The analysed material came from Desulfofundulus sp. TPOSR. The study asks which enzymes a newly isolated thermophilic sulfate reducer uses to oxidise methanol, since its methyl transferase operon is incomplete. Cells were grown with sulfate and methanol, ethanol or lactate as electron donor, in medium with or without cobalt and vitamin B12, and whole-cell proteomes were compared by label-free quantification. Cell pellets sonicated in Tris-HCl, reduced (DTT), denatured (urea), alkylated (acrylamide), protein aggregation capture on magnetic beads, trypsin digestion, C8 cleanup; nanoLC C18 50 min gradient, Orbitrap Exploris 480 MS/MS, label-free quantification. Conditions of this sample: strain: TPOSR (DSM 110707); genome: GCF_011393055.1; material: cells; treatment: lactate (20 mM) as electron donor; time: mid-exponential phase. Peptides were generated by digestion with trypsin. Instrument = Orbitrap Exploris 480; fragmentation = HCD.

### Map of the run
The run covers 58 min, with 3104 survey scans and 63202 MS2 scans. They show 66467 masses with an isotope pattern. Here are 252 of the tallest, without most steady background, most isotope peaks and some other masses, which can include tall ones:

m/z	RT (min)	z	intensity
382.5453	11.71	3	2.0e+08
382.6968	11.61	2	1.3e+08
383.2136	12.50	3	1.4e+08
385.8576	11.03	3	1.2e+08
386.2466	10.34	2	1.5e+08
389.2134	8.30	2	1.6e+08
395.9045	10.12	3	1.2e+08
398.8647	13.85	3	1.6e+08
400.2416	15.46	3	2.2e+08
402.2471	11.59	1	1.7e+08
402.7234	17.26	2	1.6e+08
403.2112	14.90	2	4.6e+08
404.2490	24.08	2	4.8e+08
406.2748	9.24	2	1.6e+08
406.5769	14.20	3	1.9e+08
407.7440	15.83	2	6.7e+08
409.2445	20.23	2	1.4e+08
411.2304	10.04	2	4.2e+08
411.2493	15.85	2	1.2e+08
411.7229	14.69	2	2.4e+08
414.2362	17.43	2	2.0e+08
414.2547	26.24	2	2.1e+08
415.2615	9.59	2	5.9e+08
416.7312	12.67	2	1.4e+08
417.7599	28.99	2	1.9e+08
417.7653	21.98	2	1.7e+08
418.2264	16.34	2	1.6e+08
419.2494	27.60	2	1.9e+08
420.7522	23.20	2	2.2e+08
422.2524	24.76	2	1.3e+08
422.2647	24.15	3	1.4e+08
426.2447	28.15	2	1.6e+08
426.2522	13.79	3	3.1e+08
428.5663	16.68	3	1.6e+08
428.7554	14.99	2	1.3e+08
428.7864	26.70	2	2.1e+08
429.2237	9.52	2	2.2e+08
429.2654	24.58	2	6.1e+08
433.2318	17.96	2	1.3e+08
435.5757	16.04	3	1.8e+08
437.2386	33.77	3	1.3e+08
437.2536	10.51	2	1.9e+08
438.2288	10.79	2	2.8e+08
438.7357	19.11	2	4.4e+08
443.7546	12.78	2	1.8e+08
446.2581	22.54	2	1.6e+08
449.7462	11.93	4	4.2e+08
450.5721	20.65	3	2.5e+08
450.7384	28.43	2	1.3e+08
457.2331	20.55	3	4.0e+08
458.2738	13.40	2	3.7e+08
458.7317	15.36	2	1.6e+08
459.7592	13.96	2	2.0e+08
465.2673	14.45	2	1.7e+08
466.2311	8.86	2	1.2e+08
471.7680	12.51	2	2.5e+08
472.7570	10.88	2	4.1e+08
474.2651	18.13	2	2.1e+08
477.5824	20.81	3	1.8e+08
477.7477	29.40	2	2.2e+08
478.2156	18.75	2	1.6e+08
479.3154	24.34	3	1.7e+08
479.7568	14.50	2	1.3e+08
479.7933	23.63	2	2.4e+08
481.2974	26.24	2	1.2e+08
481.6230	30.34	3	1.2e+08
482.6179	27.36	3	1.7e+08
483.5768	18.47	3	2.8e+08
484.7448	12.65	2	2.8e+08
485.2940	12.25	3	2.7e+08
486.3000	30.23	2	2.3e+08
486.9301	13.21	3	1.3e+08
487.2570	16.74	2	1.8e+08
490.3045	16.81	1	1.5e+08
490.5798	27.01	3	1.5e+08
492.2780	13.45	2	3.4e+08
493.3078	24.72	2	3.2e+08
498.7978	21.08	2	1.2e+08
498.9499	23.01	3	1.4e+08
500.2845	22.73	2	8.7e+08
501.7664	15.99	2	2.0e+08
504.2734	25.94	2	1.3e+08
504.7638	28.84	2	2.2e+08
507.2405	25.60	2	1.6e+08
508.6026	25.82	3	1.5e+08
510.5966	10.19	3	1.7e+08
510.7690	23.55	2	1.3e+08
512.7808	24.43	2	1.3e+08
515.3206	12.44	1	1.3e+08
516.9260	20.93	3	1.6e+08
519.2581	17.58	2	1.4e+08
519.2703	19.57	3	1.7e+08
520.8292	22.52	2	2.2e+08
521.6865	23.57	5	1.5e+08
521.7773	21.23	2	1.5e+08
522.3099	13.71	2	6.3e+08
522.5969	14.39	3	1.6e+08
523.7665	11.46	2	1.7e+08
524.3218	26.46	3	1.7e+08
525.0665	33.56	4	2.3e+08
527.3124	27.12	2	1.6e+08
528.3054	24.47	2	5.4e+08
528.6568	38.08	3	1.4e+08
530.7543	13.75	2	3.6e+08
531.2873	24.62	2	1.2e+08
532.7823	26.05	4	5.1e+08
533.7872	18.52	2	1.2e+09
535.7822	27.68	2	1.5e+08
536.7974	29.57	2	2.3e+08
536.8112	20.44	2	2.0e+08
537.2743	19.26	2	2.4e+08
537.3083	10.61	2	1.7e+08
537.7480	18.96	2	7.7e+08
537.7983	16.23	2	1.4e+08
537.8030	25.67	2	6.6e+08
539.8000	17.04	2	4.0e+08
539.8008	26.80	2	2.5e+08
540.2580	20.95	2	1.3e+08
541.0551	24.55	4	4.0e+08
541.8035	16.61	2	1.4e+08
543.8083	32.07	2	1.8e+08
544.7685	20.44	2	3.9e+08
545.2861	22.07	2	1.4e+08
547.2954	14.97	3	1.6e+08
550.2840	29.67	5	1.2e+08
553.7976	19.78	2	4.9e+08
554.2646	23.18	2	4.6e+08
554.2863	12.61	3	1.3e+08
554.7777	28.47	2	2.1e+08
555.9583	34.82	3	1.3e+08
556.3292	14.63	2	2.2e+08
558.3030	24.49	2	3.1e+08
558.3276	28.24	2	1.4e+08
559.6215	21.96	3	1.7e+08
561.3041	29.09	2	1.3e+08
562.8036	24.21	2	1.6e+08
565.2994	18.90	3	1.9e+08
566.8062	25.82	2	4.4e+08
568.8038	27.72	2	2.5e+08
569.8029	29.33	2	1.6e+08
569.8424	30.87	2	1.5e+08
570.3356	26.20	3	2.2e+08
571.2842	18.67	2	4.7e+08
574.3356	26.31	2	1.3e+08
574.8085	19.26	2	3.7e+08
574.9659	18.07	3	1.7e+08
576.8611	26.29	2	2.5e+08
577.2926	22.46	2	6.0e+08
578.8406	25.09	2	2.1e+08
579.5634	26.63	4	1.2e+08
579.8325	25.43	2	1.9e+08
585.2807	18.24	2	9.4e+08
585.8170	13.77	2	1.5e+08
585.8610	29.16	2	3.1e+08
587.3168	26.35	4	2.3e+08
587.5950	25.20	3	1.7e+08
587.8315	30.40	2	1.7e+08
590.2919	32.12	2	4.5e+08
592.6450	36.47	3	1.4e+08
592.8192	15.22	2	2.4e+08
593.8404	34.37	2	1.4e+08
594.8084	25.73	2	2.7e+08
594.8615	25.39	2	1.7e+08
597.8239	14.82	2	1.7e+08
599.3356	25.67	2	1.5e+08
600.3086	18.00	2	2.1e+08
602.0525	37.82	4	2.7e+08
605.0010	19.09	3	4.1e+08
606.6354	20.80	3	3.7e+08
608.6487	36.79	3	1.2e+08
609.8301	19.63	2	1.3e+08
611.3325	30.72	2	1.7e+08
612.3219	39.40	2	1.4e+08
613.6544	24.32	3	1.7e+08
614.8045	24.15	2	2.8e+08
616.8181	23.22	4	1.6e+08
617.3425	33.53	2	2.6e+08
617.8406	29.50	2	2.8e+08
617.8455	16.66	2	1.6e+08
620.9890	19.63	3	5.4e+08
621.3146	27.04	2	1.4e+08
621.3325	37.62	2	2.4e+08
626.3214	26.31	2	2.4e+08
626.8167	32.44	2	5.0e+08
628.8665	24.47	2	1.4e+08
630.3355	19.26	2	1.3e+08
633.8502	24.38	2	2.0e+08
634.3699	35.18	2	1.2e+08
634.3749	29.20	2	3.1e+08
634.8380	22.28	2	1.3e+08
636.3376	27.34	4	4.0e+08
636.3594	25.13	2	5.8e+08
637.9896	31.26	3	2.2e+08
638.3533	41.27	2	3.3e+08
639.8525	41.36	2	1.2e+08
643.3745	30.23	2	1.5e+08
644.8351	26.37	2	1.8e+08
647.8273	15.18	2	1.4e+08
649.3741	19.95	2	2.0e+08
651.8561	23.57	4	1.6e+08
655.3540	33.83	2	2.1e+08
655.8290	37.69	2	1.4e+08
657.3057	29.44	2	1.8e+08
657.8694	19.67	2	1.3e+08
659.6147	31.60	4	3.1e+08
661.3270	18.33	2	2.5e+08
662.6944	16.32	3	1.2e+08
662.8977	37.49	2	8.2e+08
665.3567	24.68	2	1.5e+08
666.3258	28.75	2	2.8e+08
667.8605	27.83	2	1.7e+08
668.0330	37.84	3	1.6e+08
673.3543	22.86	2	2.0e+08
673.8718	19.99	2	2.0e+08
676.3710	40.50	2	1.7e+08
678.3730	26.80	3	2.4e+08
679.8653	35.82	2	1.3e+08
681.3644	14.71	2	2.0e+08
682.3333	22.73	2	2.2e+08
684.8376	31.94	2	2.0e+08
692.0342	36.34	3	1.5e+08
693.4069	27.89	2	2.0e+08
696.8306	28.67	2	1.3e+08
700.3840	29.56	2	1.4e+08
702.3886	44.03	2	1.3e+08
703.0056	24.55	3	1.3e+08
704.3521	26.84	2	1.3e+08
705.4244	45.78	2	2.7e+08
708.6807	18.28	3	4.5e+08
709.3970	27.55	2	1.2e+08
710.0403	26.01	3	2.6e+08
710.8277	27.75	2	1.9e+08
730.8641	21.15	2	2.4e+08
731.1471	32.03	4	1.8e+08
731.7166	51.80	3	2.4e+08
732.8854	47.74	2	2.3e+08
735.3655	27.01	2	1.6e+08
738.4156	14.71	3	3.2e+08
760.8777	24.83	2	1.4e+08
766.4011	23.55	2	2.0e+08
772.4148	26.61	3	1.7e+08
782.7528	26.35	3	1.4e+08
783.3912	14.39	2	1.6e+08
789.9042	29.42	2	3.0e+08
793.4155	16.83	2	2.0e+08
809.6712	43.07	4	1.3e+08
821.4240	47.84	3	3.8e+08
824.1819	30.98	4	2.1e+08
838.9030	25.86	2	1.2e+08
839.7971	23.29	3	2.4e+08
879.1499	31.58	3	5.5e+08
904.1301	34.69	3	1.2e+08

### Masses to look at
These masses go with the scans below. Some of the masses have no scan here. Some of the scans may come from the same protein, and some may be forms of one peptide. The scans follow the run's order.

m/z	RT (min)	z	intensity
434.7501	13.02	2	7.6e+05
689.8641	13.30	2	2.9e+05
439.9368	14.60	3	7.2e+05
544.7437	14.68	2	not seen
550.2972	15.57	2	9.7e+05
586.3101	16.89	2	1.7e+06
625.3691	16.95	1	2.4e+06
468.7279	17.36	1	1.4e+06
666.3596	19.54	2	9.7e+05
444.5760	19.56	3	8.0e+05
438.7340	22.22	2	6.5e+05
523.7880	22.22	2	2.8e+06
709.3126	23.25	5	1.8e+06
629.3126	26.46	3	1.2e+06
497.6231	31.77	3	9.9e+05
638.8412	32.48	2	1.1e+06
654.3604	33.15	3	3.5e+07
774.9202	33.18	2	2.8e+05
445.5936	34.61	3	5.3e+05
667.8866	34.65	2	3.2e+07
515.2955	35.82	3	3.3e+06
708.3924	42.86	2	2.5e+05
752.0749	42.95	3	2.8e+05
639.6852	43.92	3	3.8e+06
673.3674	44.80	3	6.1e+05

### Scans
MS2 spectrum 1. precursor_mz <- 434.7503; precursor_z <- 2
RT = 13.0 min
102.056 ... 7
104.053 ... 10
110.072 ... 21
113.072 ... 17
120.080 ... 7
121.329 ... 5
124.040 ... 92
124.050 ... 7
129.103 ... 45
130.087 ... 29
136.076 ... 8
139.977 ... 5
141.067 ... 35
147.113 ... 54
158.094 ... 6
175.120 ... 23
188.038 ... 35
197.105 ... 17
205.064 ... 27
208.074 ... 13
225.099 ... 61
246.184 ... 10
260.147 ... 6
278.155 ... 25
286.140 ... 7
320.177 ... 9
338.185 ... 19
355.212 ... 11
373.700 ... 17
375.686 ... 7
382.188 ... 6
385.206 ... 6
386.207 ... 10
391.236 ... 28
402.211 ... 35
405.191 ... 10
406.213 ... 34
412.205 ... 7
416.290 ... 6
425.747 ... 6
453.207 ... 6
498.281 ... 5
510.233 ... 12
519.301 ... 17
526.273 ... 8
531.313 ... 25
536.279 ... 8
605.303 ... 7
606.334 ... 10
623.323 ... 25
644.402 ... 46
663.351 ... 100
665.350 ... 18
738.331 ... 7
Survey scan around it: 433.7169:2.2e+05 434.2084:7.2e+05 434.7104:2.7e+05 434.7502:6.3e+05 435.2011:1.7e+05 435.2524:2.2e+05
Fragment assignments: b2 at 225.10, y1 at 147.11, y6 at 644.40, y1-H2O at 129.10, y1-NH3 at 130.09, y7^2 at 391.24, b6 at 623.32, y5 at 531.31, imm H at 110.07, b3 at 338.19, a2 at 197.11, b5 at 510.23, y2 at 246.18, b3-H2O at 320.18, b6-H2O at 605.30, int(LN[+0.9840]G) at 286.14, b4 at 453.21, y4 at 416.29, prec-H2O^2 at 425.75
Hits:
#1 SHLN[+0.9840]GLVK	confident
Protein: 23S rRNA (Guanosine2251-2'-O)-methyltransferase (SAMN02745219_01612, A0A1M6G3F3, Desulfofundulus thermosubterraneus)

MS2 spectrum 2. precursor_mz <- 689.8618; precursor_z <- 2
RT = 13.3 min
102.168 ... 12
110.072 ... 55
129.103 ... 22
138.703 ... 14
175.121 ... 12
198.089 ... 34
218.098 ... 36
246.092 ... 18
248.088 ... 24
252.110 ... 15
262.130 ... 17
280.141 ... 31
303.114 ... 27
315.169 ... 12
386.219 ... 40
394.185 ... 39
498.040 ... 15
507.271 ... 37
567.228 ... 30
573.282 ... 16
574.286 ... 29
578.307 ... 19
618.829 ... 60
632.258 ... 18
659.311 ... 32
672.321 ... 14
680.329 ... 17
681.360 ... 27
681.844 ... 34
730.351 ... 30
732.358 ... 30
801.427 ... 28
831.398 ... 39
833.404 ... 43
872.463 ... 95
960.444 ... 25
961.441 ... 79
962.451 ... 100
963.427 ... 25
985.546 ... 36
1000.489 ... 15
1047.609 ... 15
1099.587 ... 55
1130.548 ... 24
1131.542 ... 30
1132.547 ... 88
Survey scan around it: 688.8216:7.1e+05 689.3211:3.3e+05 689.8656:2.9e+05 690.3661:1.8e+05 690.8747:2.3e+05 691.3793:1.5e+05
Fragment assignments: y8 at 872.46, y11^2 at 618.83, y10 at 1099.59, imm H at 110.07, b4 at 394.19, b5 at 507.27, y9 at 985.55, b3 at 280.14, y7 at 801.43, prec-NH3^2 at 681.36, b6 at 578.31, b3-H2O at 262.13, y1 at 175.12
Hits:
#1 AAHNIALAQEQGR	probable
Protein: Heterodisulfide reductase subunit B (SAMN02745219_00999, A0A1M6DU41, Desulfofundulus thermosubterraneus)

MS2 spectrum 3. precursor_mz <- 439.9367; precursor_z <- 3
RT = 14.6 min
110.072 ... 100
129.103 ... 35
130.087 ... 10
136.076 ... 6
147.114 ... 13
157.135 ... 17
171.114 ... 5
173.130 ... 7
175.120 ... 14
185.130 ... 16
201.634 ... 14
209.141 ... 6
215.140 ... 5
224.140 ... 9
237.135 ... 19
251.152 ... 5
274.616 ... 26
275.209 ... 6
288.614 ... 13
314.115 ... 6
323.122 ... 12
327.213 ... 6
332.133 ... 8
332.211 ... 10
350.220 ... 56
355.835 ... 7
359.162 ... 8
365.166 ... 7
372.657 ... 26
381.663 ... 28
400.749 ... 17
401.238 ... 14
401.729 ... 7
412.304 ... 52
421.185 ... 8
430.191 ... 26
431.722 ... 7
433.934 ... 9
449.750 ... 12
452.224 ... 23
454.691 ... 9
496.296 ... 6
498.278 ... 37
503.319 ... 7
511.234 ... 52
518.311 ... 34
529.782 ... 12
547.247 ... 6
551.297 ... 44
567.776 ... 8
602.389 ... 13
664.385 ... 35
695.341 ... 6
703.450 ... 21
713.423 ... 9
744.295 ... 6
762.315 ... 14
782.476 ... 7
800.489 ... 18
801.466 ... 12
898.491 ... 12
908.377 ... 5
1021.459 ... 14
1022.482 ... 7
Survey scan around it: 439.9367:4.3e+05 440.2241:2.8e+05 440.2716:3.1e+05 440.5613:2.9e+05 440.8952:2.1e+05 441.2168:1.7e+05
Fragment assignments: imm H at 110.07, b3 at 350.22, y1-H2O at 129.10, b5 at 518.31, b2 at 237.14, y7 at 800.49, y7^2 at 400.75, y5 at 602.39, y1 at 147.11, y1-NH3 at 130.09, b3-H2O at 332.21, b4^2 at 224.14, prec-H2O^3 at 433.93, y7-H2O at 782.48, y4 at 503.32, y2 at 275.21, a2 at 209.14
Hits:
#1 HVIPAPTVEVKK	confident
Protein: Uncharacterized conserved protein YloU, alkaline shock protein (Asp23) family (SAMN02745219_00945, A0A1M6DKB0, Desulfofundulus thermosubterraneus)
Likely also present: HGEDHSVPPHLVNYR, charge 4, m/z 439.97; its peaks: y1 at 175.12, y3 at 452.22, y4 at 551.30, y5 at 664.39, b7 at 762.32, y7 at 898.49

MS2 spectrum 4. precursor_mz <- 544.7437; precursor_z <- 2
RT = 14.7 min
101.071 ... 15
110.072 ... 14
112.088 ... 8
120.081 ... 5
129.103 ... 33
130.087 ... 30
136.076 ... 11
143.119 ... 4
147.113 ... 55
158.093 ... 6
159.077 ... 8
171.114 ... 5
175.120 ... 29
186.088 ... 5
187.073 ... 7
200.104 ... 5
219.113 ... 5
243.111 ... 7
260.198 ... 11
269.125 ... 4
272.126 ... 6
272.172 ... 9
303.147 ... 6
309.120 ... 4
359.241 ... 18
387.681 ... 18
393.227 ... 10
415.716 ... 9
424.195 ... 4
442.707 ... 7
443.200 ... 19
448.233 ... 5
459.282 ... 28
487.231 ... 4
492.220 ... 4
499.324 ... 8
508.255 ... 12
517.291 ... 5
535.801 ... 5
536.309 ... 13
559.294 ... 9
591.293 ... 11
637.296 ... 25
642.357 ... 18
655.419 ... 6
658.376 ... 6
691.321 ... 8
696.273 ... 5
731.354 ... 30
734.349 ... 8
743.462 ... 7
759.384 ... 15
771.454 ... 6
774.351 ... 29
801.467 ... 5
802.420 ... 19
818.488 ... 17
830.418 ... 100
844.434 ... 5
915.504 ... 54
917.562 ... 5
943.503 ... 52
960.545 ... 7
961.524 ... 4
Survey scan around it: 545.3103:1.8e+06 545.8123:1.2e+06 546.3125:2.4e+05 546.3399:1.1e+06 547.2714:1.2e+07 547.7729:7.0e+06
Fragment assignments: y6 at 774.35, y1 at 175.12, y5 at 637.30, y7-NH3^2 at 443.20, y6^2 at 387.68, imm Q at 101.07, imm H at 110.07, y4 at 508.26, y3 at 393.23, a2 at 159.08, imm R-NH3 at 112.09, y7-H2O^2 at 442.71, b2 at 187.07, y1-NH3 at 158.09, imm F at 120.08, y8^2 at 487.23
Hits:
#1 DAQHEDAFR	confident
Protein: UPF0237 protein SAMN02745219_00113 (SAMN02745219_00113, A0A1M6AEG9, Desulfofundulus thermosubterraneus)

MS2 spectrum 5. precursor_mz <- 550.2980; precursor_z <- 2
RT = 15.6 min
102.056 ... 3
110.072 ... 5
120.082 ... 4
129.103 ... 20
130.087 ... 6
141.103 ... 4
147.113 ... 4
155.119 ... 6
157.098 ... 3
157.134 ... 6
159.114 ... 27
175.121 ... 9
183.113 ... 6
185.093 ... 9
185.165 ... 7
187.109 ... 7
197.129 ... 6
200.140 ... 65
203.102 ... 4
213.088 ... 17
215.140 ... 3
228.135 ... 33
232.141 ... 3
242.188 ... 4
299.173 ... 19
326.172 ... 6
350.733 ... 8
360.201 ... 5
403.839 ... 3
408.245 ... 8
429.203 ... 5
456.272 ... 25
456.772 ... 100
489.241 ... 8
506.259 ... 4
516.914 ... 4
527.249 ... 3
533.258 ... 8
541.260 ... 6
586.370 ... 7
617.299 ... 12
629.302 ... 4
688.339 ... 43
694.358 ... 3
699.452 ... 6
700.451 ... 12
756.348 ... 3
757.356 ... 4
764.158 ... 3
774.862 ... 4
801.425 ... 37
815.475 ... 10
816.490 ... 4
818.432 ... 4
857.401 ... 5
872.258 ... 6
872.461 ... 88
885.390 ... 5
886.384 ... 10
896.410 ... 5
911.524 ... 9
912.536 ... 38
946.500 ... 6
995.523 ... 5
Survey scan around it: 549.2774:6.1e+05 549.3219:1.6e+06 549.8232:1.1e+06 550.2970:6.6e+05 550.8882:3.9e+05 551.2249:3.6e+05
Compared with scan 2, the neutral mass is about 279.13 Da lighter. The peaks in common include scan 2's y1, y7 and y8. Shifted by that mass: scan 2's b6 to 299.17 (b3 here).
Fragment assignments: y8 at 872.46, a2 at 200.14, y6 at 688.34, y7 at 801.43, b2 at 228.14, b3 at 299.17, y5 at 617.30, y1 at 175.12, y4 at 489.24, y3 at 360.20, y2 at 232.14, imm E at 102.06
Hits:
#1 NIALAQEQGR	confident
Protein: Heterodisulfide reductase subunit B (SAMN02745219_00999, A0A1M6DU41, Desulfofundulus thermosubterraneus)

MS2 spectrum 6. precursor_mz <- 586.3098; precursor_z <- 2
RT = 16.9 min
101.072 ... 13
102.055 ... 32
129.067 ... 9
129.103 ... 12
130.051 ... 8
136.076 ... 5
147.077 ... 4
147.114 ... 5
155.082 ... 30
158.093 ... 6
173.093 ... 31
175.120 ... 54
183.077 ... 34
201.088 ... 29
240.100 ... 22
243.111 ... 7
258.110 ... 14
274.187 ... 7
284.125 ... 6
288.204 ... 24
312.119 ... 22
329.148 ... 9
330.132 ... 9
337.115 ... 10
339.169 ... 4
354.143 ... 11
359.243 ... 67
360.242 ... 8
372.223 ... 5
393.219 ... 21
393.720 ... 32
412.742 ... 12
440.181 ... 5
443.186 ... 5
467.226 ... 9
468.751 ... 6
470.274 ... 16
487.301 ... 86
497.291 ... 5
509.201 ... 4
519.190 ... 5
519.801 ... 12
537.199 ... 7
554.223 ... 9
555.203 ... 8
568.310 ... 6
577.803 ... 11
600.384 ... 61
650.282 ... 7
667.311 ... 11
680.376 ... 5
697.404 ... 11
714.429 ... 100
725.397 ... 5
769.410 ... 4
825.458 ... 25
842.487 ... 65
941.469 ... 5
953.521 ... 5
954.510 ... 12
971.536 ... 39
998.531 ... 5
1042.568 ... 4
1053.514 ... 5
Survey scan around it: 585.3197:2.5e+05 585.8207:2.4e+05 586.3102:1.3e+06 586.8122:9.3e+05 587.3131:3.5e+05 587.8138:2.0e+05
Fragment assignments: y6 at 714.43, y4 at 487.30, y3 at 359.24, y7 at 842.49, y5 at 600.38, y1 at 175.12, y8 at 971.54, b2-H2O at 183.08, a1 at 102.06, a2 at 173.09, b2 at 201.09, y7-NH3 at 825.46, y2 at 288.20, b3-H2O at 312.12, int(EQ-H2O) at 240.10, y4-NH3 at 470.27, int(EQ) at 258.11, imm Q at 101.07, y8-NH3 at 954.51, y6-NH3 at 697.40, b6-H2O at 667.31, prec-NH3^2 at 577.80, b5-H2O at 554.22, int(AEQ) at 329.15, b3 at 330.13, b5-NH3 at 555.20, int(QN) at 243.11, y1-NH3 at 158.09, y8-H2O at 953.52, b4-H2O at 440.18, y9 at 1042.57
Hits:
#1 EAEQNLQAIR	likely

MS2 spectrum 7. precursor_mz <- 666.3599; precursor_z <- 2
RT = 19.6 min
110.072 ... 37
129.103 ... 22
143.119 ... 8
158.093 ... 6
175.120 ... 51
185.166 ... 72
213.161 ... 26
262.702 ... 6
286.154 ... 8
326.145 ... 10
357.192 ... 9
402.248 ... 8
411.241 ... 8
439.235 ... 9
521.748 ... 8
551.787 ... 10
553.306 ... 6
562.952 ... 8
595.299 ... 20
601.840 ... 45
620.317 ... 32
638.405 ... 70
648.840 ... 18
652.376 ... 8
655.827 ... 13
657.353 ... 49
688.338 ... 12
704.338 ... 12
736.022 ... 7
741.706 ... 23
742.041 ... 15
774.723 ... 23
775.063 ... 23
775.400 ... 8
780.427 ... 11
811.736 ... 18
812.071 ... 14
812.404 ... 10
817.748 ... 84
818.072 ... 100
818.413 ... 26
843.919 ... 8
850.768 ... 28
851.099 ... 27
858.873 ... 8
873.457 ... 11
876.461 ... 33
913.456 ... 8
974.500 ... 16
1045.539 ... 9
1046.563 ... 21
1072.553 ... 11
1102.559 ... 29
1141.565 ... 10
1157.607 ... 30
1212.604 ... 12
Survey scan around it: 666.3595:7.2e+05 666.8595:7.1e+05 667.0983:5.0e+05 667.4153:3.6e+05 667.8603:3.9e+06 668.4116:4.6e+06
Fragment assignments: y1 at 175.12, prec-H2O^2 at 657.35, y10^2 at 601.84, y7 at 876.46, b10 at 1157.61, y9 at 1046.56, b7 at 780.43, b3-NH3 at 326.15, b4-NH3 at 439.24, b2 at 286.15, b6 at 652.38, b5 at 553.31, y1-NH3 at 158.09
Hits:
#1 ERGIPVQYVDR	confident
Protein: 23S rRNA (Guanosine2251-2'-O)-methyltransferase (SAMN02745219_01612, A0A1M6G3F3, Desulfofundulus thermosubterraneus)

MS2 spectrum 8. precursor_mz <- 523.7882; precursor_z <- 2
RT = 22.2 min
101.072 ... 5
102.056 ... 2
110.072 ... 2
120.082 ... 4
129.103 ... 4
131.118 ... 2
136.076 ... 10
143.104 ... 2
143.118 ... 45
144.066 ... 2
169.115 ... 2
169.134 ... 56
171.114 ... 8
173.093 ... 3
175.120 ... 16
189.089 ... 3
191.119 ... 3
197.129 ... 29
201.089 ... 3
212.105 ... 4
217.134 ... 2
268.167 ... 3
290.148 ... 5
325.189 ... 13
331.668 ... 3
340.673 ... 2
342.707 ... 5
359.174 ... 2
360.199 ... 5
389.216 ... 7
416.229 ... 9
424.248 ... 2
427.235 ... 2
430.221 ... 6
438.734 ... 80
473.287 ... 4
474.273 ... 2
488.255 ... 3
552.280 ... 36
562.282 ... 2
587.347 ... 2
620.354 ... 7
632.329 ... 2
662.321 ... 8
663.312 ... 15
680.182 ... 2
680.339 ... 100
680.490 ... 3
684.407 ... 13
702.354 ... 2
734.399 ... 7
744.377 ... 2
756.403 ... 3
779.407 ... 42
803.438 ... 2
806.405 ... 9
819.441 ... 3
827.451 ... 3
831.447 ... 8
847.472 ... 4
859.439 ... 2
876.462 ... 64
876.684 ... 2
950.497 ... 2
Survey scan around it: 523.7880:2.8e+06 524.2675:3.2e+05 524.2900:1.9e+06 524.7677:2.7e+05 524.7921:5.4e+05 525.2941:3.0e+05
Compared with scan 7, this peptide measures about 285.14 Da lighter. Shared peaks include scan 7's y1 and y7. Shifted by that mass: that scan's b5 to 268.17 (b3 here).
Fragment assignments: y5 at 680.34, y7^2 at 438.73, y7 at 876.46, int(PV-CO) at 169.13, a2 at 143.12, y6 at 779.41, y4 at 552.28, int(PV) at 197.13, y1 at 175.12, y5-NH3 at 663.31, int(PVQ) at 325.19, imm Y at 136.08, b2 at 171.11, y3 at 389.22, y7-NH3^2 at 430.22, y2 at 290.15, imm Q at 101.07, y5-H2O^2 at 331.67, int(PVQY) at 488.26, b3 at 268.17, y7-NH3 at 859.44, y5^2 at 340.67
Hits:
#1 GIPVQYVDR	confident
Protein: 23S rRNA (Guanosine2251-2'-O)-methyltransferase (SAMN02745219_01612, A0A1M6G3F3, Desulfofundulus thermosubterraneus)

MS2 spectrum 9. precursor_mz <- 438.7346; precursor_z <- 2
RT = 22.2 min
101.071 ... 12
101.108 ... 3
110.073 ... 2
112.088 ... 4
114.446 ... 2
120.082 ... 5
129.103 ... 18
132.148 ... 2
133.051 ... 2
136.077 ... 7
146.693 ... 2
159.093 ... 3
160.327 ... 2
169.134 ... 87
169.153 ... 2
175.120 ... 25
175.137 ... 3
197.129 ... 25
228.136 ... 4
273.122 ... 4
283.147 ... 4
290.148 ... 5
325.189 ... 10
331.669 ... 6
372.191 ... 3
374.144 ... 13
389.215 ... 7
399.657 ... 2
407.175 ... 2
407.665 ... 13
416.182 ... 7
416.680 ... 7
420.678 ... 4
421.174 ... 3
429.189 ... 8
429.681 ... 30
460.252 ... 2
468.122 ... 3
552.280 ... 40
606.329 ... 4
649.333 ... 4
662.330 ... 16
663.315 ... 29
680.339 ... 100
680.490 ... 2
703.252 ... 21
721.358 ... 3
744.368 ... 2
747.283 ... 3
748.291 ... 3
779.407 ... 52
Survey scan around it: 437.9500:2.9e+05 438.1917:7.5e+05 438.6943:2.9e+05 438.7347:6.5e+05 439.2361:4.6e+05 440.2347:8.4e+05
Relative to scan 8, this peptide measures about 170.11 Da lighter. The two peak together, so the shorter may have broken off the longer in the ion source. Recurring here: scan 8's y1, y2, y3, y4, y5 and y6.
Fragment assignments: y5 at 680.34, a2 at 169.13, y6 at 779.41, y4 at 552.28, y5-NH3 at 663.32, b2 at 197.13, y1 at 175.12, y5-H2O at 662.33, imm Q at 101.07, b3 at 325.19, imm Y at 136.08, y3 at 389.22, y5-H2O^2 at 331.67, y2 at 290.15, imm R-NH3 at 112.09, y2-NH3 at 273.12, int(VQ) at 228.14, y3-NH3 at 372.19
Hits:
#1 PVQYVDR	confident
Protein: 23S rRNA (Guanosine2251-2'-O)-methyltransferase (SAMN02745219_01612, A0A1M6G3F3, Desulfofundulus thermosubterraneus)

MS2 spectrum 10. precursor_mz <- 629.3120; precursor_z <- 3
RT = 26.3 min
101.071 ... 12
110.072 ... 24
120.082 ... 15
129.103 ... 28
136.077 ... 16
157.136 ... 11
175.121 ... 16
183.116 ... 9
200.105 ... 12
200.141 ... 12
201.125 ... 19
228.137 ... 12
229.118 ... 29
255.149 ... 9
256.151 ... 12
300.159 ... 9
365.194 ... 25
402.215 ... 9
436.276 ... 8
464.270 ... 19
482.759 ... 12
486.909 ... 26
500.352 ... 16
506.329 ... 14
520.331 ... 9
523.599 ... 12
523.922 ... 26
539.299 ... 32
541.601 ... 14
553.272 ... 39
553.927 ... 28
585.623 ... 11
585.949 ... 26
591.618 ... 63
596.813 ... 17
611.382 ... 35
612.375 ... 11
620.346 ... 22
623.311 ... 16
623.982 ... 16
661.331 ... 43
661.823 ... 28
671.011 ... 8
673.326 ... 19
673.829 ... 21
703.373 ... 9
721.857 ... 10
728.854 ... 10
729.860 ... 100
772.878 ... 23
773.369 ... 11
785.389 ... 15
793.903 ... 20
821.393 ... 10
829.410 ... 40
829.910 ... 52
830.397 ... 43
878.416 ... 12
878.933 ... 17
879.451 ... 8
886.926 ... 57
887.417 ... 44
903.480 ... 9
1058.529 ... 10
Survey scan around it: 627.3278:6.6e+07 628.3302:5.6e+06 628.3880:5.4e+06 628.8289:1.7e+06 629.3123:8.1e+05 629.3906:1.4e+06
Fragment assignments: y11^2 at 729.86, y14^3 at 591.62, y14^2 at 886.93, y13^2 iso1 at 829.91, y10^2 at 661.33, y13^2 at 829.41, y13^3 at 553.27, y8^2 at 539.30, b2 at 229.12, imm H at 110.07, y12^2 at 793.90, a2 at 201.13, y9^2 at 596.81, prec-H2O^3 at 623.31, imm F at 120.08, y12-NH3^2 at 785.39, imm Q at 101.07, y14-NH3^2 at 878.42, b3 at 300.16, y5 at 703.37
Hits:
#1 IDAQHEDAFRFMHRI	confident
Protein: UPF0237 protein SAMN02745219_00113 (SAMN02745219_00113, A0A1M6AEG9, Desulfofundulus thermosubterraneus)

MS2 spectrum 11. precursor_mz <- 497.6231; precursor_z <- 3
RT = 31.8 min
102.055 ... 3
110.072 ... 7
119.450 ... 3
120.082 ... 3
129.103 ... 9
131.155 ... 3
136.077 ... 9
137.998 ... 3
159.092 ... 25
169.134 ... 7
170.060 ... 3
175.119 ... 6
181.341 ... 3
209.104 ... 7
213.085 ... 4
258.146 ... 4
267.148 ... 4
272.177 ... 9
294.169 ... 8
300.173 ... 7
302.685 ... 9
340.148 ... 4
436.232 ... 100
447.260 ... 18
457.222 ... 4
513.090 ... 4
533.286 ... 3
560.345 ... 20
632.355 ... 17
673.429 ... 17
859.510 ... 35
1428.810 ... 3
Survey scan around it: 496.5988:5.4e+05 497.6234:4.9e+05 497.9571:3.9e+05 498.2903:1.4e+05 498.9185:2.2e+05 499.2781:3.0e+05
Fragment assignments: b4 at 436.23, y7 at 859.51, imm W at 159.09, y5 at 560.35, y4 at 447.26, y6 at 673.43, b6 at 632.36, int(WI-CO) at 272.18, y1-H2O at 129.10, b2 at 209.10, int(WI) at 300.17, imm H at 110.07, y2-NH3 at 258.15, b5^2 at 267.15, b5 at 533.29
Hits:
#1 HALNPVWIITAQK	confident
Protein: Cobalt-precorrin 7 C15-methyltransferase (SAMN02745219_00954, A0A1M6DKZ7, Desulfofundulus thermosubterraneus)

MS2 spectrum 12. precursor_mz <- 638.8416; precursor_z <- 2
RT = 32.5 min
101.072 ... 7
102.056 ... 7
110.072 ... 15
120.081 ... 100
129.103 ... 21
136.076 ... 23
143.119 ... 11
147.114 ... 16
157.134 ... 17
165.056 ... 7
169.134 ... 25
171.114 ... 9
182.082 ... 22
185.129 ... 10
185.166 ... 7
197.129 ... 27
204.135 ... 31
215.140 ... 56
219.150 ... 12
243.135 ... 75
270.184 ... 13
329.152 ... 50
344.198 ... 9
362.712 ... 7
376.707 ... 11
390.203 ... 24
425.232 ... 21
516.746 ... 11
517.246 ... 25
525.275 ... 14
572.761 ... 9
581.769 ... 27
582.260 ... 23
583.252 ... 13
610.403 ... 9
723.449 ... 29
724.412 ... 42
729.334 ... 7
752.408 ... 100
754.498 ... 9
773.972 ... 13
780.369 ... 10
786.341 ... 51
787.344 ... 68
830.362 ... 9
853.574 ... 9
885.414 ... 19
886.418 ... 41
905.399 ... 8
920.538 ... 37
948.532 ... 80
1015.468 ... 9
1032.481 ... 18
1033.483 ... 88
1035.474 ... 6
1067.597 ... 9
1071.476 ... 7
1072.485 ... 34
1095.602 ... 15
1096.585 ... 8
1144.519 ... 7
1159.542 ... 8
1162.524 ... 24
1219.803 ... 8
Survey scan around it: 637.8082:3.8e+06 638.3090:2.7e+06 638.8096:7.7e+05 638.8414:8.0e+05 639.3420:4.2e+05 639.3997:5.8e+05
Fragment assignments: b7 at 752.41, imm F at 120.08, b9 at 948.53, y2 at 329.15, a7 at 724.41, a9 at 920.54, imm Y at 136.08, y1 at 182.08, b8^2 at 425.23, b10 at 1095.60, b5 at 525.28, b7^2 at 376.71, int(PVF) at 344.20, a10 at 1067.60, imm E at 102.06
Hits:
#1 RPAAENIPVFY	probable
Protein: a variant or close relative of Heterodisulfide reductase subunit B (SAMN02745219_00999, A0A1M6DU41, Desulfofundulus thermosubterraneus)

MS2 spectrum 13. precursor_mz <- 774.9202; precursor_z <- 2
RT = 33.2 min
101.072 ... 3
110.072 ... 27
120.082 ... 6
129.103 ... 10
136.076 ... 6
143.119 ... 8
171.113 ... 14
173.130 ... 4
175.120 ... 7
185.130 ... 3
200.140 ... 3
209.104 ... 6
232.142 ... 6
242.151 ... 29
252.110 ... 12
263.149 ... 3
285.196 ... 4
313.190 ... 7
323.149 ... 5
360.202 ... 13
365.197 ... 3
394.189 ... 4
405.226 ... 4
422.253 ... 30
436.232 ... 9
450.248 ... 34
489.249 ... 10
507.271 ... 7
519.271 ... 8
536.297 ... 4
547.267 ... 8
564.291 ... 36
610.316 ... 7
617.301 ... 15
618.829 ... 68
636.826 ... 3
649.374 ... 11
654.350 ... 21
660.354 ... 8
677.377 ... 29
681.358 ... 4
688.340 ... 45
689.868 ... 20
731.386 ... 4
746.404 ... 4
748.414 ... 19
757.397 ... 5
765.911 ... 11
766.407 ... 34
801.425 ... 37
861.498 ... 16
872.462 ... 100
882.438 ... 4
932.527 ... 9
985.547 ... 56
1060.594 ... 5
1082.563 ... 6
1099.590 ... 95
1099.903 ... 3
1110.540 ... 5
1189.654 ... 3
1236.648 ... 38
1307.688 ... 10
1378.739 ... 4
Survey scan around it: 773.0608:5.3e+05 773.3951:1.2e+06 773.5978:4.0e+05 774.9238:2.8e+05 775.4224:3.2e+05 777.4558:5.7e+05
Compared with scan 2, the neutral mass is about 170.12 Da heavier. Recurring here: scan 2's y1, y7, y8, y9, y10 and y11^2. Moved by the same mass: that scan's b3 to 450.25 (b5 here), b4 to 564.29 (b6 here), b5 to 677.38 (b7 here), b6 to 748.41 (b8 here).
Fragment assignments: y8 at 872.46, y10 at 1099.59, y11^2 at 618.83, y9 at 985.55, y6 at 688.34, y11 at 1236.65, y7 at 801.43, b6 at 564.29, prec-NH3^2 at 766.41, b5 at 450.25, b9-H2O^2 at 422.25, b7 at 677.38, b3 at 242.15, imm H at 110.07, y12^2 at 654.35, y13^2 at 689.87, b8 at 748.41, b9 at 861.50, y5 at 617.30, b2 at 171.11, y3 at 360.20, int(HN) at 252.11, prec-H2O^2 at 765.91, y4 at 489.25, y12 at 1307.69, b10 at 932.53, int(AHNI) at 436.23, b7-NH3 at 660.35, a2 at 143.12, b6-NH3 at 547.27, b4 at 313.19, y1 at 175.12, y11-NH3^2 at 610.32, y2 at 232.14, y10-NH3 at 1082.56, int(AH) at 209.10, int(AHN) at 323.15, b11 at 1060.59, a6 at 536.30, a4 at 285.20, b8-NH3 at 731.39, y13-NH3^2 at 681.36, y14^2 at 746.40, int(HNI) at 365.20, int(LA) at 185.13, imm Q at 101.07
Hits:
#1 GLAAHNIALAQEQGR	confident
Protein: Heterodisulfide reductase subunit B (SAMN02745219_00999, A0A1M6DU41, Desulfofundulus thermosubterraneus)

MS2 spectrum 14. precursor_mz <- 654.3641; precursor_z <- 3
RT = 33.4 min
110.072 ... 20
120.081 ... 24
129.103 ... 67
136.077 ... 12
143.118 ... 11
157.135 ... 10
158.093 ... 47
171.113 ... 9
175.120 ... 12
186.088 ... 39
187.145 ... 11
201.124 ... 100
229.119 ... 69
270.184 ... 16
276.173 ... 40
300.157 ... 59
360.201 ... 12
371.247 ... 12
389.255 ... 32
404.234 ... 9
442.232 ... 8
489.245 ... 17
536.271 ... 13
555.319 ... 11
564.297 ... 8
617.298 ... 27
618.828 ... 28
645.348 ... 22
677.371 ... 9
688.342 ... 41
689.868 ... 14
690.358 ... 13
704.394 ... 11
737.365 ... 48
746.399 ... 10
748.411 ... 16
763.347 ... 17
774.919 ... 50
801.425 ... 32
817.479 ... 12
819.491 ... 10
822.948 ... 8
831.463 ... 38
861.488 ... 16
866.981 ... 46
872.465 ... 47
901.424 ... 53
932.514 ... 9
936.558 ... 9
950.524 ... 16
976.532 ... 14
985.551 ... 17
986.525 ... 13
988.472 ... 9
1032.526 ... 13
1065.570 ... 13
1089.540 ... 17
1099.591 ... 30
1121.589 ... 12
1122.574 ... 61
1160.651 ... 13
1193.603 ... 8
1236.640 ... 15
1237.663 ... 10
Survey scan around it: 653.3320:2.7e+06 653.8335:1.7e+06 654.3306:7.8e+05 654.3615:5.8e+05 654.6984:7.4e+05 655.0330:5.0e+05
Relative to scan 13, the neutral mass is about 412.24 Da heavier. Recurring here: that scan's y6, y7, y8, y9, y10, y11, y11^2 and y13^2. Moved by the same mass: that scan's b6 to 976.53 (b10 here), b8 to 1160.65 (b12 here).
Fragment assignments: a2 at 201.12, b2 at 229.12, b3 at 300.16, y15^2 at 774.92, y1-NH3 at 158.09, y8 at 872.47, y17^2 at 866.98, y6 at 688.34, int(QG) at 186.09, y16^2 at 831.46, y7 at 801.43, y10 at 1099.59, y11^2 at 618.83, y5 at 617.30, y12-H2O^2 at 645.35, imm H at 110.07, y9 at 985.55, y4 at 489.25, y11 at 1236.64, b10 at 976.53, y13^2 at 689.87, b12 at 1160.65, y3 at 360.20, y1 at 175.12, int(LG-CO) at 143.12, int(LG) at 171.11, y16-NH3^2 at 822.95, int(LAQE) at 442.23
Hits:
#1 DLALGLAAHNIALAQEQGR	probable
Protein: Heterodisulfide reductase subunit B (SAMN02745219_00999, A0A1M6DU41, Desulfofundulus thermosubterraneus)

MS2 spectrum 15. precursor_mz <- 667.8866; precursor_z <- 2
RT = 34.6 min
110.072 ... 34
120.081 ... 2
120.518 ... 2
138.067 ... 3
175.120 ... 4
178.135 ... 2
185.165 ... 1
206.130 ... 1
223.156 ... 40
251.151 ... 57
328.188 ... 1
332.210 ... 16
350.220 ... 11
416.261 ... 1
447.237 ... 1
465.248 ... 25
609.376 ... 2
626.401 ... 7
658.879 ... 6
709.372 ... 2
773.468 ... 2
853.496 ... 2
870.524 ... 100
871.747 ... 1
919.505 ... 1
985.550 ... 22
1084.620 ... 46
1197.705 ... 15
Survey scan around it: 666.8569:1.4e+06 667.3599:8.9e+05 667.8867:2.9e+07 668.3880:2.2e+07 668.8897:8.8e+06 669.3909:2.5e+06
Fragment assignments: y7 at 870.52, b2 at 251.15, y9 at 1084.62, a2 at 223.16, imm H at 110.07, b4 at 465.25, y8 at 985.55, b3-H2O at 332.21, y10 at 1197.71, b3 at 350.22, y5 at 626.40, prec-H2O^2 at 658.88, y1 at 175.12, y5-NH3 at 609.38, y7-NH3 at 853.50, y6 at 773.47, b6 at 709.37, imm F at 120.08, b4-H2O at 447.24, int(LVD) at 328.19, b8 at 919.51, y3 at 416.26
Hits:
#1 HLVDPFPLLQR	confident
Protein: Heterodisulfide reductase subunit B (SAMN02745219_00999, A0A1M6DU41, Desulfofundulus thermosubterraneus)

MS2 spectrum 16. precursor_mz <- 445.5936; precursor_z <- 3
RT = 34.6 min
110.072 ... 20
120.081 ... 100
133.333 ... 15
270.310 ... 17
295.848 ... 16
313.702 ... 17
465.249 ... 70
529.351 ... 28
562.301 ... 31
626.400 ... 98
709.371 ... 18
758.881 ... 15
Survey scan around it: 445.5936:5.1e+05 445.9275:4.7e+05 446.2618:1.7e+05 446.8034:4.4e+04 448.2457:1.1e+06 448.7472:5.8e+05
The same neutral mass as scan 15, in a different charge state and at about the same time. The peaks in common include that scan's b4, b6 and y5.
Fragment assignments: imm F at 120.08, y5 at 626.40, b4 at 465.25, b5 at 562.30, y4 at 529.35, imm H at 110.07, b6 at 709.37, y5^2 at 313.70
Hits:
#1 HLVDPFPLLQR	probable
Protein: Heterodisulfide reductase subunit B (SAMN02745219_00999, A0A1M6DU41, Desulfofundulus thermosubterraneus)

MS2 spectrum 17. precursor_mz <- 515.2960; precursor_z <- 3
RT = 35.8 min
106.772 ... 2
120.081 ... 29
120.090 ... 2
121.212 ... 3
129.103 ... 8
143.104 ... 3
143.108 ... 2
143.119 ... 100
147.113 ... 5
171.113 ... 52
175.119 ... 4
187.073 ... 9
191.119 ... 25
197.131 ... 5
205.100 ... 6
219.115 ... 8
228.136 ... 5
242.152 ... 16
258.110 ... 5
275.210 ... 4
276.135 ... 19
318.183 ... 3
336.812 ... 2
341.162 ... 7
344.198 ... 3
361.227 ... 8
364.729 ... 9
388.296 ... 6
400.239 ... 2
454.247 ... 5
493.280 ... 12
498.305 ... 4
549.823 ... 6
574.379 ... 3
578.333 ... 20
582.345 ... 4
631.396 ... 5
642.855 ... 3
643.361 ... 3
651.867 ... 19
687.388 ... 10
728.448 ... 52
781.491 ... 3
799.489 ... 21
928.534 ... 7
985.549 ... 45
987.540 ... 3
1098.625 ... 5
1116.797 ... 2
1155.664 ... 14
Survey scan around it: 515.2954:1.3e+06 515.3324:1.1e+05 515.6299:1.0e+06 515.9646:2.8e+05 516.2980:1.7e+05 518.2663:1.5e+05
Fragment assignments: a2 at 143.12, b2 at 171.11, y6 at 728.45, y9 at 985.55, imm F at 120.08, int(AF-CO) at 191.12, y7 at 799.49, y11^2 at 578.33, y12^2 at 651.87, int(AFG) at 276.14, b3 at 242.15, y11 at 1155.66, y9^2 at 493.28, y13^2 at 687.39, y6^2 at 364.73, int(GE) at 187.07, int(AF) at 219.12, y1-H2O at 129.10, y8 at 928.53, int(PGW) at 341.16, int(FG) at 205.10, y10^2 at 549.82, y3 at 388.30, int(GEA) at 258.11, y1 at 147.11, y5 at 631.40, int(PGWL) at 454.25, int(GLG) at 228.14, y10 at 1098.63, int(PGWLK) at 582.35, y2 at 275.21, y4 at 574.38, y12-NH3^2 at 643.36, int(FGL) at 318.18, y12-H2O^2 at 642.86
Hits:
#1 GLAFGLGEAPGWLKK	confident
Protein: Heterodisulfide reductase subunit B (SAMN02745219_00999, A0A1M6DU41, Desulfofundulus thermosubterraneus)

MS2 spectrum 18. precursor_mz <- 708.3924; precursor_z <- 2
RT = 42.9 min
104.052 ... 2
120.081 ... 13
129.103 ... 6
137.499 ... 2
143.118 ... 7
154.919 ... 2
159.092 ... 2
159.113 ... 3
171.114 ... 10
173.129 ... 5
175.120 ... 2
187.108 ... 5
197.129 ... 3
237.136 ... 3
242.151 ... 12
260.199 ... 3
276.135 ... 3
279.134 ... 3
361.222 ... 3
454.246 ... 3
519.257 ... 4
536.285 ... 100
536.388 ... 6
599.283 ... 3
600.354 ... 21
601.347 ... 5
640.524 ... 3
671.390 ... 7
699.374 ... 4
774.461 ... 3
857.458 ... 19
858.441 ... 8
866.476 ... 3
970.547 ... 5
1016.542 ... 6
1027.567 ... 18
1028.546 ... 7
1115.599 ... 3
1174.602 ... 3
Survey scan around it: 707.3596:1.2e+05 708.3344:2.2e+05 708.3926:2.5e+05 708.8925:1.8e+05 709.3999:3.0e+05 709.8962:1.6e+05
Compared with scan 17, the neutral mass is about 128.10 Da lighter. The peaks in common include scan 17's b2 and b3. Moved by the same mass: scan 17's y3 to 260.20 (y2 here), y6 to 600.35 (y5 here), y7 to 671.39 (y6 here), y9 to 857.46 (y8 here), y10 to 970.55 (y9 here).
Fragment assignments: y5 at 600.35, y8 at 857.46, y10 at 1027.57, imm F at 120.08, b3 at 242.15, b2 at 171.11, a2 at 143.12, y6 at 671.39, y1-H2O at 129.10, y9 at 970.55, int(PGWL) at 454.25, y2 at 260.20, int(AFG) at 276.14, imm W at 159.09
Hits:
#1 GLAFGLGEAPGWLK	confident
Protein: Heterodisulfide reductase subunit B (SAMN02745219_00999, A0A1M6DU41, Desulfofundulus thermosubterraneus)

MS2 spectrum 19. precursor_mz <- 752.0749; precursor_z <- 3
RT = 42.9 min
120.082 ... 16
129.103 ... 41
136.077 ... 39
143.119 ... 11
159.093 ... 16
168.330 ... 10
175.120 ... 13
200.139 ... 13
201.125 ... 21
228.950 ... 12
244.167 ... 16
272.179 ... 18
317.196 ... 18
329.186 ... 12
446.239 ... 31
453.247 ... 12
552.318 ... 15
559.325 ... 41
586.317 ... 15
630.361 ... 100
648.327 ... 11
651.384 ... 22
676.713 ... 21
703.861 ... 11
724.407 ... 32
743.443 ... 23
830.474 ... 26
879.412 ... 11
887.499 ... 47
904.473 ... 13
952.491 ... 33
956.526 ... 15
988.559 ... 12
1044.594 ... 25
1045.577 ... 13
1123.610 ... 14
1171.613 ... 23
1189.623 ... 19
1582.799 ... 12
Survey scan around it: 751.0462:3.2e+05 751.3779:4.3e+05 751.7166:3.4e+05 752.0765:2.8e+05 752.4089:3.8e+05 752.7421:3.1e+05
Fragment assignments: y6 at 630.36, y9 at 887.50, y5 at 559.33, b9 at 952.49, y4 at 446.24, y8 at 830.47, y7 at 743.44, y13-H2O at 1171.61, b7 at 651.38, int(SI) at 201.13, y13 at 1189.62, y3 at 317.20, imm W at 159.09, y13-H2O^2 at 586.32, b6 at 552.32, y11 at 1045.58, y1 at 175.12, b5 at 453.25, int(GSIA) at 329.19, y10 at 988.56, a2 at 143.12
Hits:
#1 LGPGQVVWDIGSGTGSIAIEAAR	probable
Protein: Cobalt-precorrin 7 C15-methyltransferase (SAMN02745219_00954, A0A1M6DKZ7, Desulfofundulus thermosubterraneus)

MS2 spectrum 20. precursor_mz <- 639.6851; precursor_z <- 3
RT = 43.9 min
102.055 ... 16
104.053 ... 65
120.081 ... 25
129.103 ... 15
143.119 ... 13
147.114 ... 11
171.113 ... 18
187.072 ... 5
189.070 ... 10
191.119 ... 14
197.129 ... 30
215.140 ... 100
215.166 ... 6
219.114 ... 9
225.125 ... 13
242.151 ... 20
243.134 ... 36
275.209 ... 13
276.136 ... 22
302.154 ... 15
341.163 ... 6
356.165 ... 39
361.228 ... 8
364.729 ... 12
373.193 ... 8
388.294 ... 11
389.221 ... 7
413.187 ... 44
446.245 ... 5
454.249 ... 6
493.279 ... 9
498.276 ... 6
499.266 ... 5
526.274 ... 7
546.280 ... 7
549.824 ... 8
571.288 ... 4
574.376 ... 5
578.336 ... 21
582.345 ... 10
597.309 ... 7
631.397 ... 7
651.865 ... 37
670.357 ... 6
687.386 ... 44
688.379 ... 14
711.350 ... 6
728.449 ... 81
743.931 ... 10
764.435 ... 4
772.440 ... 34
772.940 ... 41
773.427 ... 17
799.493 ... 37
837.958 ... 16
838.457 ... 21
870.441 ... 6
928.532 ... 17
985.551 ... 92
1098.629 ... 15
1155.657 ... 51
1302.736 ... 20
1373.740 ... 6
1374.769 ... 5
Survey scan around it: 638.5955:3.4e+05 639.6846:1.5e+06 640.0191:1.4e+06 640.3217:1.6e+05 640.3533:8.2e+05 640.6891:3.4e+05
Compared with scan 17, this peptide measures about 373.17 Da heavier. The peaks in common include that scan's y9, y9^2, y10, y10^2, y11, y11^2, y12^2 and y13^2.
Fragment assignments: a2 at 215.14, y9 at 985.55, y6 at 728.45, imm M at 104.05, y11 at 1155.66, b4-H2O at 413.19, y13^2 at 687.39, y15^2 iso1 at 772.94, b3-H2O at 356.17, y12^2 at 651.87, y7 at 799.49, b2 at 243.13, y15^2 at 772.44, imm F at 120.08, int(AFG) at 276.14, y11^2 at 578.34, y16^2 iso1 at 838.46, int(GLA) at 242.15, y12 at 1302.74, int(GL) at 171.11, y8 at 928.53, y16^2 at 837.96, a1 at 102.06, y1-H2O at 129.10, int(LMG) at 302.15, y10 at 1098.63, int(AF-CO) at 191.12, int(GL-CO) at 143.12, b2-H2O at 225.13, y2 at 275.21, y6^2 at 364.73, y3 at 388.29, y1 at 147.11, int(MG) at 189.07, y14^2 at 743.93, int(PGWLK) at 582.35, y9^2 at 493.28, int(AF) at 219.11, y10^2 at 549.82, int(MGLA) at 373.19, y5 at 631.40, int(GLAF) at 389.22, b5-H2O at 526.27, b6-H2O at 597.31, int(PGW) at 341.16, int(PGWL) at 454.25, y4 at 574.38, int(GE) at 187.07
Hits:
#1 ELMGLAFGLGEAPGWLKK	confident
Protein: Heterodisulfide reductase subunit B (SAMN02745219_00999, A0A1M6DU41, Desulfofundulus thermosubterraneus)

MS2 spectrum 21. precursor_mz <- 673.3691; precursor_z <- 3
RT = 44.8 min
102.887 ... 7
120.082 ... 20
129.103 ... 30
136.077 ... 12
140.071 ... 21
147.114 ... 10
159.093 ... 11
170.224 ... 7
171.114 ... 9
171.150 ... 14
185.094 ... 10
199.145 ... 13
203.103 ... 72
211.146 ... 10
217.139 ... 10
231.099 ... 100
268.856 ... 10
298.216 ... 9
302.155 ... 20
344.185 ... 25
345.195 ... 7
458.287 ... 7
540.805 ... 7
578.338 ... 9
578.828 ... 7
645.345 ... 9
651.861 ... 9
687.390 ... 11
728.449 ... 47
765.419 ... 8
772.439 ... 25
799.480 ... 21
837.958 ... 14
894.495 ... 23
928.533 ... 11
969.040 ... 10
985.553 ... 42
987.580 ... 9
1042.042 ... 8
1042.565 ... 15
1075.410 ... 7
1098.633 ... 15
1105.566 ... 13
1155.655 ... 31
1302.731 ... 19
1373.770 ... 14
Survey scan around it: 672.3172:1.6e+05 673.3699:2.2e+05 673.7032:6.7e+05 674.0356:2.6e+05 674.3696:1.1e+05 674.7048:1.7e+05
Compared with scan 20, this peptide measures about 101.05 Da heavier. Shared peaks include that scan's y10, y11, y11^2, y12, y12^2, y13^2, y15^2 and y16^2. Shifted by that mass: scan 20's b2 to 344.19 (b3 here).
Fragment assignments: b2 at 231.10, a2 at 203.10, y6 at 728.45, y9 at 985.55, y11 at 1155.66, y1-H2O at 129.10, y15^2 at 772.44, b3 at 344.19, y17^2 at 894.50, y7 at 799.48, imm F at 120.08, int(LMG) at 302.16, y12 at 1302.73, y10 at 1098.63, y16^2 at 837.96, y13 at 1373.77, y13^2 at 687.39, y8 at 928.53, imm W at 159.09, y1 at 147.11, y11^2 at 578.34, int(GL) at 171.11, y12^2 at 651.86, y10-H2O^2 at 540.81
Hits:
#1 TELMGLAFGLGEAPGWLKK	confident
Protein: Heterodisulfide reductase subunit B (SAMN02745219_00999, A0A1M6DU41, Desulfofundulus thermosubterraneus)

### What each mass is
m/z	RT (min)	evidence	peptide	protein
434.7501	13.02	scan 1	SHLN[+0.9840]GLVK	23S rRNA (Guanosine2251-2'-O)-methyltransferase (A0A1M6G3F3)
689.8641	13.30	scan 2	AAHNIALAQEQGR	Heterodisulfide reductase subunit B (A0A1M6DU41)
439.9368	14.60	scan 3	HVIPAPTVEVKK	Uncharacterized conserved protein YloU, alkaline shock protein (Asp23) family (A0A1M6DKB0)
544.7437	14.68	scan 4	DAQHEDAFR	UPF0237 protein SAMN02745219_00113 (A0A1M6AEG9)
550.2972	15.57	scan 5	NIALAQEQGR	Heterodisulfide reductase subunit B (A0A1M6DU41)
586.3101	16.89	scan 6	EAEQNLQAIR (uncertain)	-
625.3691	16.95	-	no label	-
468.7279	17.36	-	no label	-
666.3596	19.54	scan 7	ERGIPVQYVDR	23S rRNA (Guanosine2251-2'-O)-methyltransferase (A0A1M6G3F3)
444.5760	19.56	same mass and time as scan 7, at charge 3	ERGIPVQYVDR	23S rRNA (Guanosine2251-2'-O)-methyltransferase (A0A1M6G3F3)
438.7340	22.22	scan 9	PVQYVDR	23S rRNA (Guanosine2251-2'-O)-methyltransferase (A0A1M6G3F3)
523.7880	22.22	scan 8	GIPVQYVDR	23S rRNA (Guanosine2251-2'-O)-methyltransferase (A0A1M6G3F3)
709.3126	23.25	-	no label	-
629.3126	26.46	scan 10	IDAQHEDAFRFMHRI	UPF0237 protein SAMN02745219_00113 (A0A1M6AEG9)
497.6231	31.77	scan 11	HALNPVWIITAQK	Cobalt-precorrin 7 C15-methyltransferase (A0A1M6DKZ7)
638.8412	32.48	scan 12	RPAAENIPVFY	a variant or close relative of Heterodisulfide reductase subunit B (A0A1M6DU41)
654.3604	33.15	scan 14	DLALGLAAHNIALAQEQGR	Heterodisulfide reductase subunit B (A0A1M6DU41)
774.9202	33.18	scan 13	GLAAHNIALAQEQGR	Heterodisulfide reductase subunit B (A0A1M6DU41)
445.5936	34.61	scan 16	HLVDPFPLLQR	Heterodisulfide reductase subunit B (A0A1M6DU41)
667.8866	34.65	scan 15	HLVDPFPLLQR	Heterodisulfide reductase subunit B (A0A1M6DU41)
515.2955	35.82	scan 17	GLAFGLGEAPGWLKK	Heterodisulfide reductase subunit B (A0A1M6DU41)
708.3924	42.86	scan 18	GLAFGLGEAPGWLK	Heterodisulfide reductase subunit B (A0A1M6DU41)
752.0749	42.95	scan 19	LGPGQVVWDIGSGTGSIAIEAAR	Cobalt-precorrin 7 C15-methyltransferase (A0A1M6DKZ7)
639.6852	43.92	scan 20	ELMGLAFGLGEAPGWLKK	Heterodisulfide reductase subunit B (A0A1M6DU41)
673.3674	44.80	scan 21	TELMGLAFGLGEAPGWLKK	Heterodisulfide reductase subunit B (A0A1M6DU41)

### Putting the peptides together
- Scans 1, 7, 8 and 9: 4 peptides of 23S rRNA (Guanosine2251-2'-O)-methyltransferase (SAMN02745219_01612, A0A1M6G3F3, Desulfofundulus thermosubterraneus). These scans cover residues 50-68 of its 256 residues.
- Scans 2, 5, 12, 13, 14, 15, 16, 17, 18, 20 and 21: 10 peptides of Heterodisulfide reductase subunit B (SAMN02745219_00999, A0A1M6DU41, Desulfofundulus thermosubterraneus) or of its close relatives.
- Scans 4 and 10: 2 peptides of UPF0237 protein SAMN02745219_00113 (SAMN02745219_00113, A0A1M6AEG9, Desulfofundulus thermosubterraneus). These scans cover residues 83-97 of its 97 residues.
- Scans 11 and 19: 2 peptides of Cobalt-precorrin 7 C15-methyltransferase (SAMN02745219_00954, A0A1M6DKZ7, Desulfofundulus thermosubterraneus). These scans cover residues 39-61 and 182-194 of its 201 residues.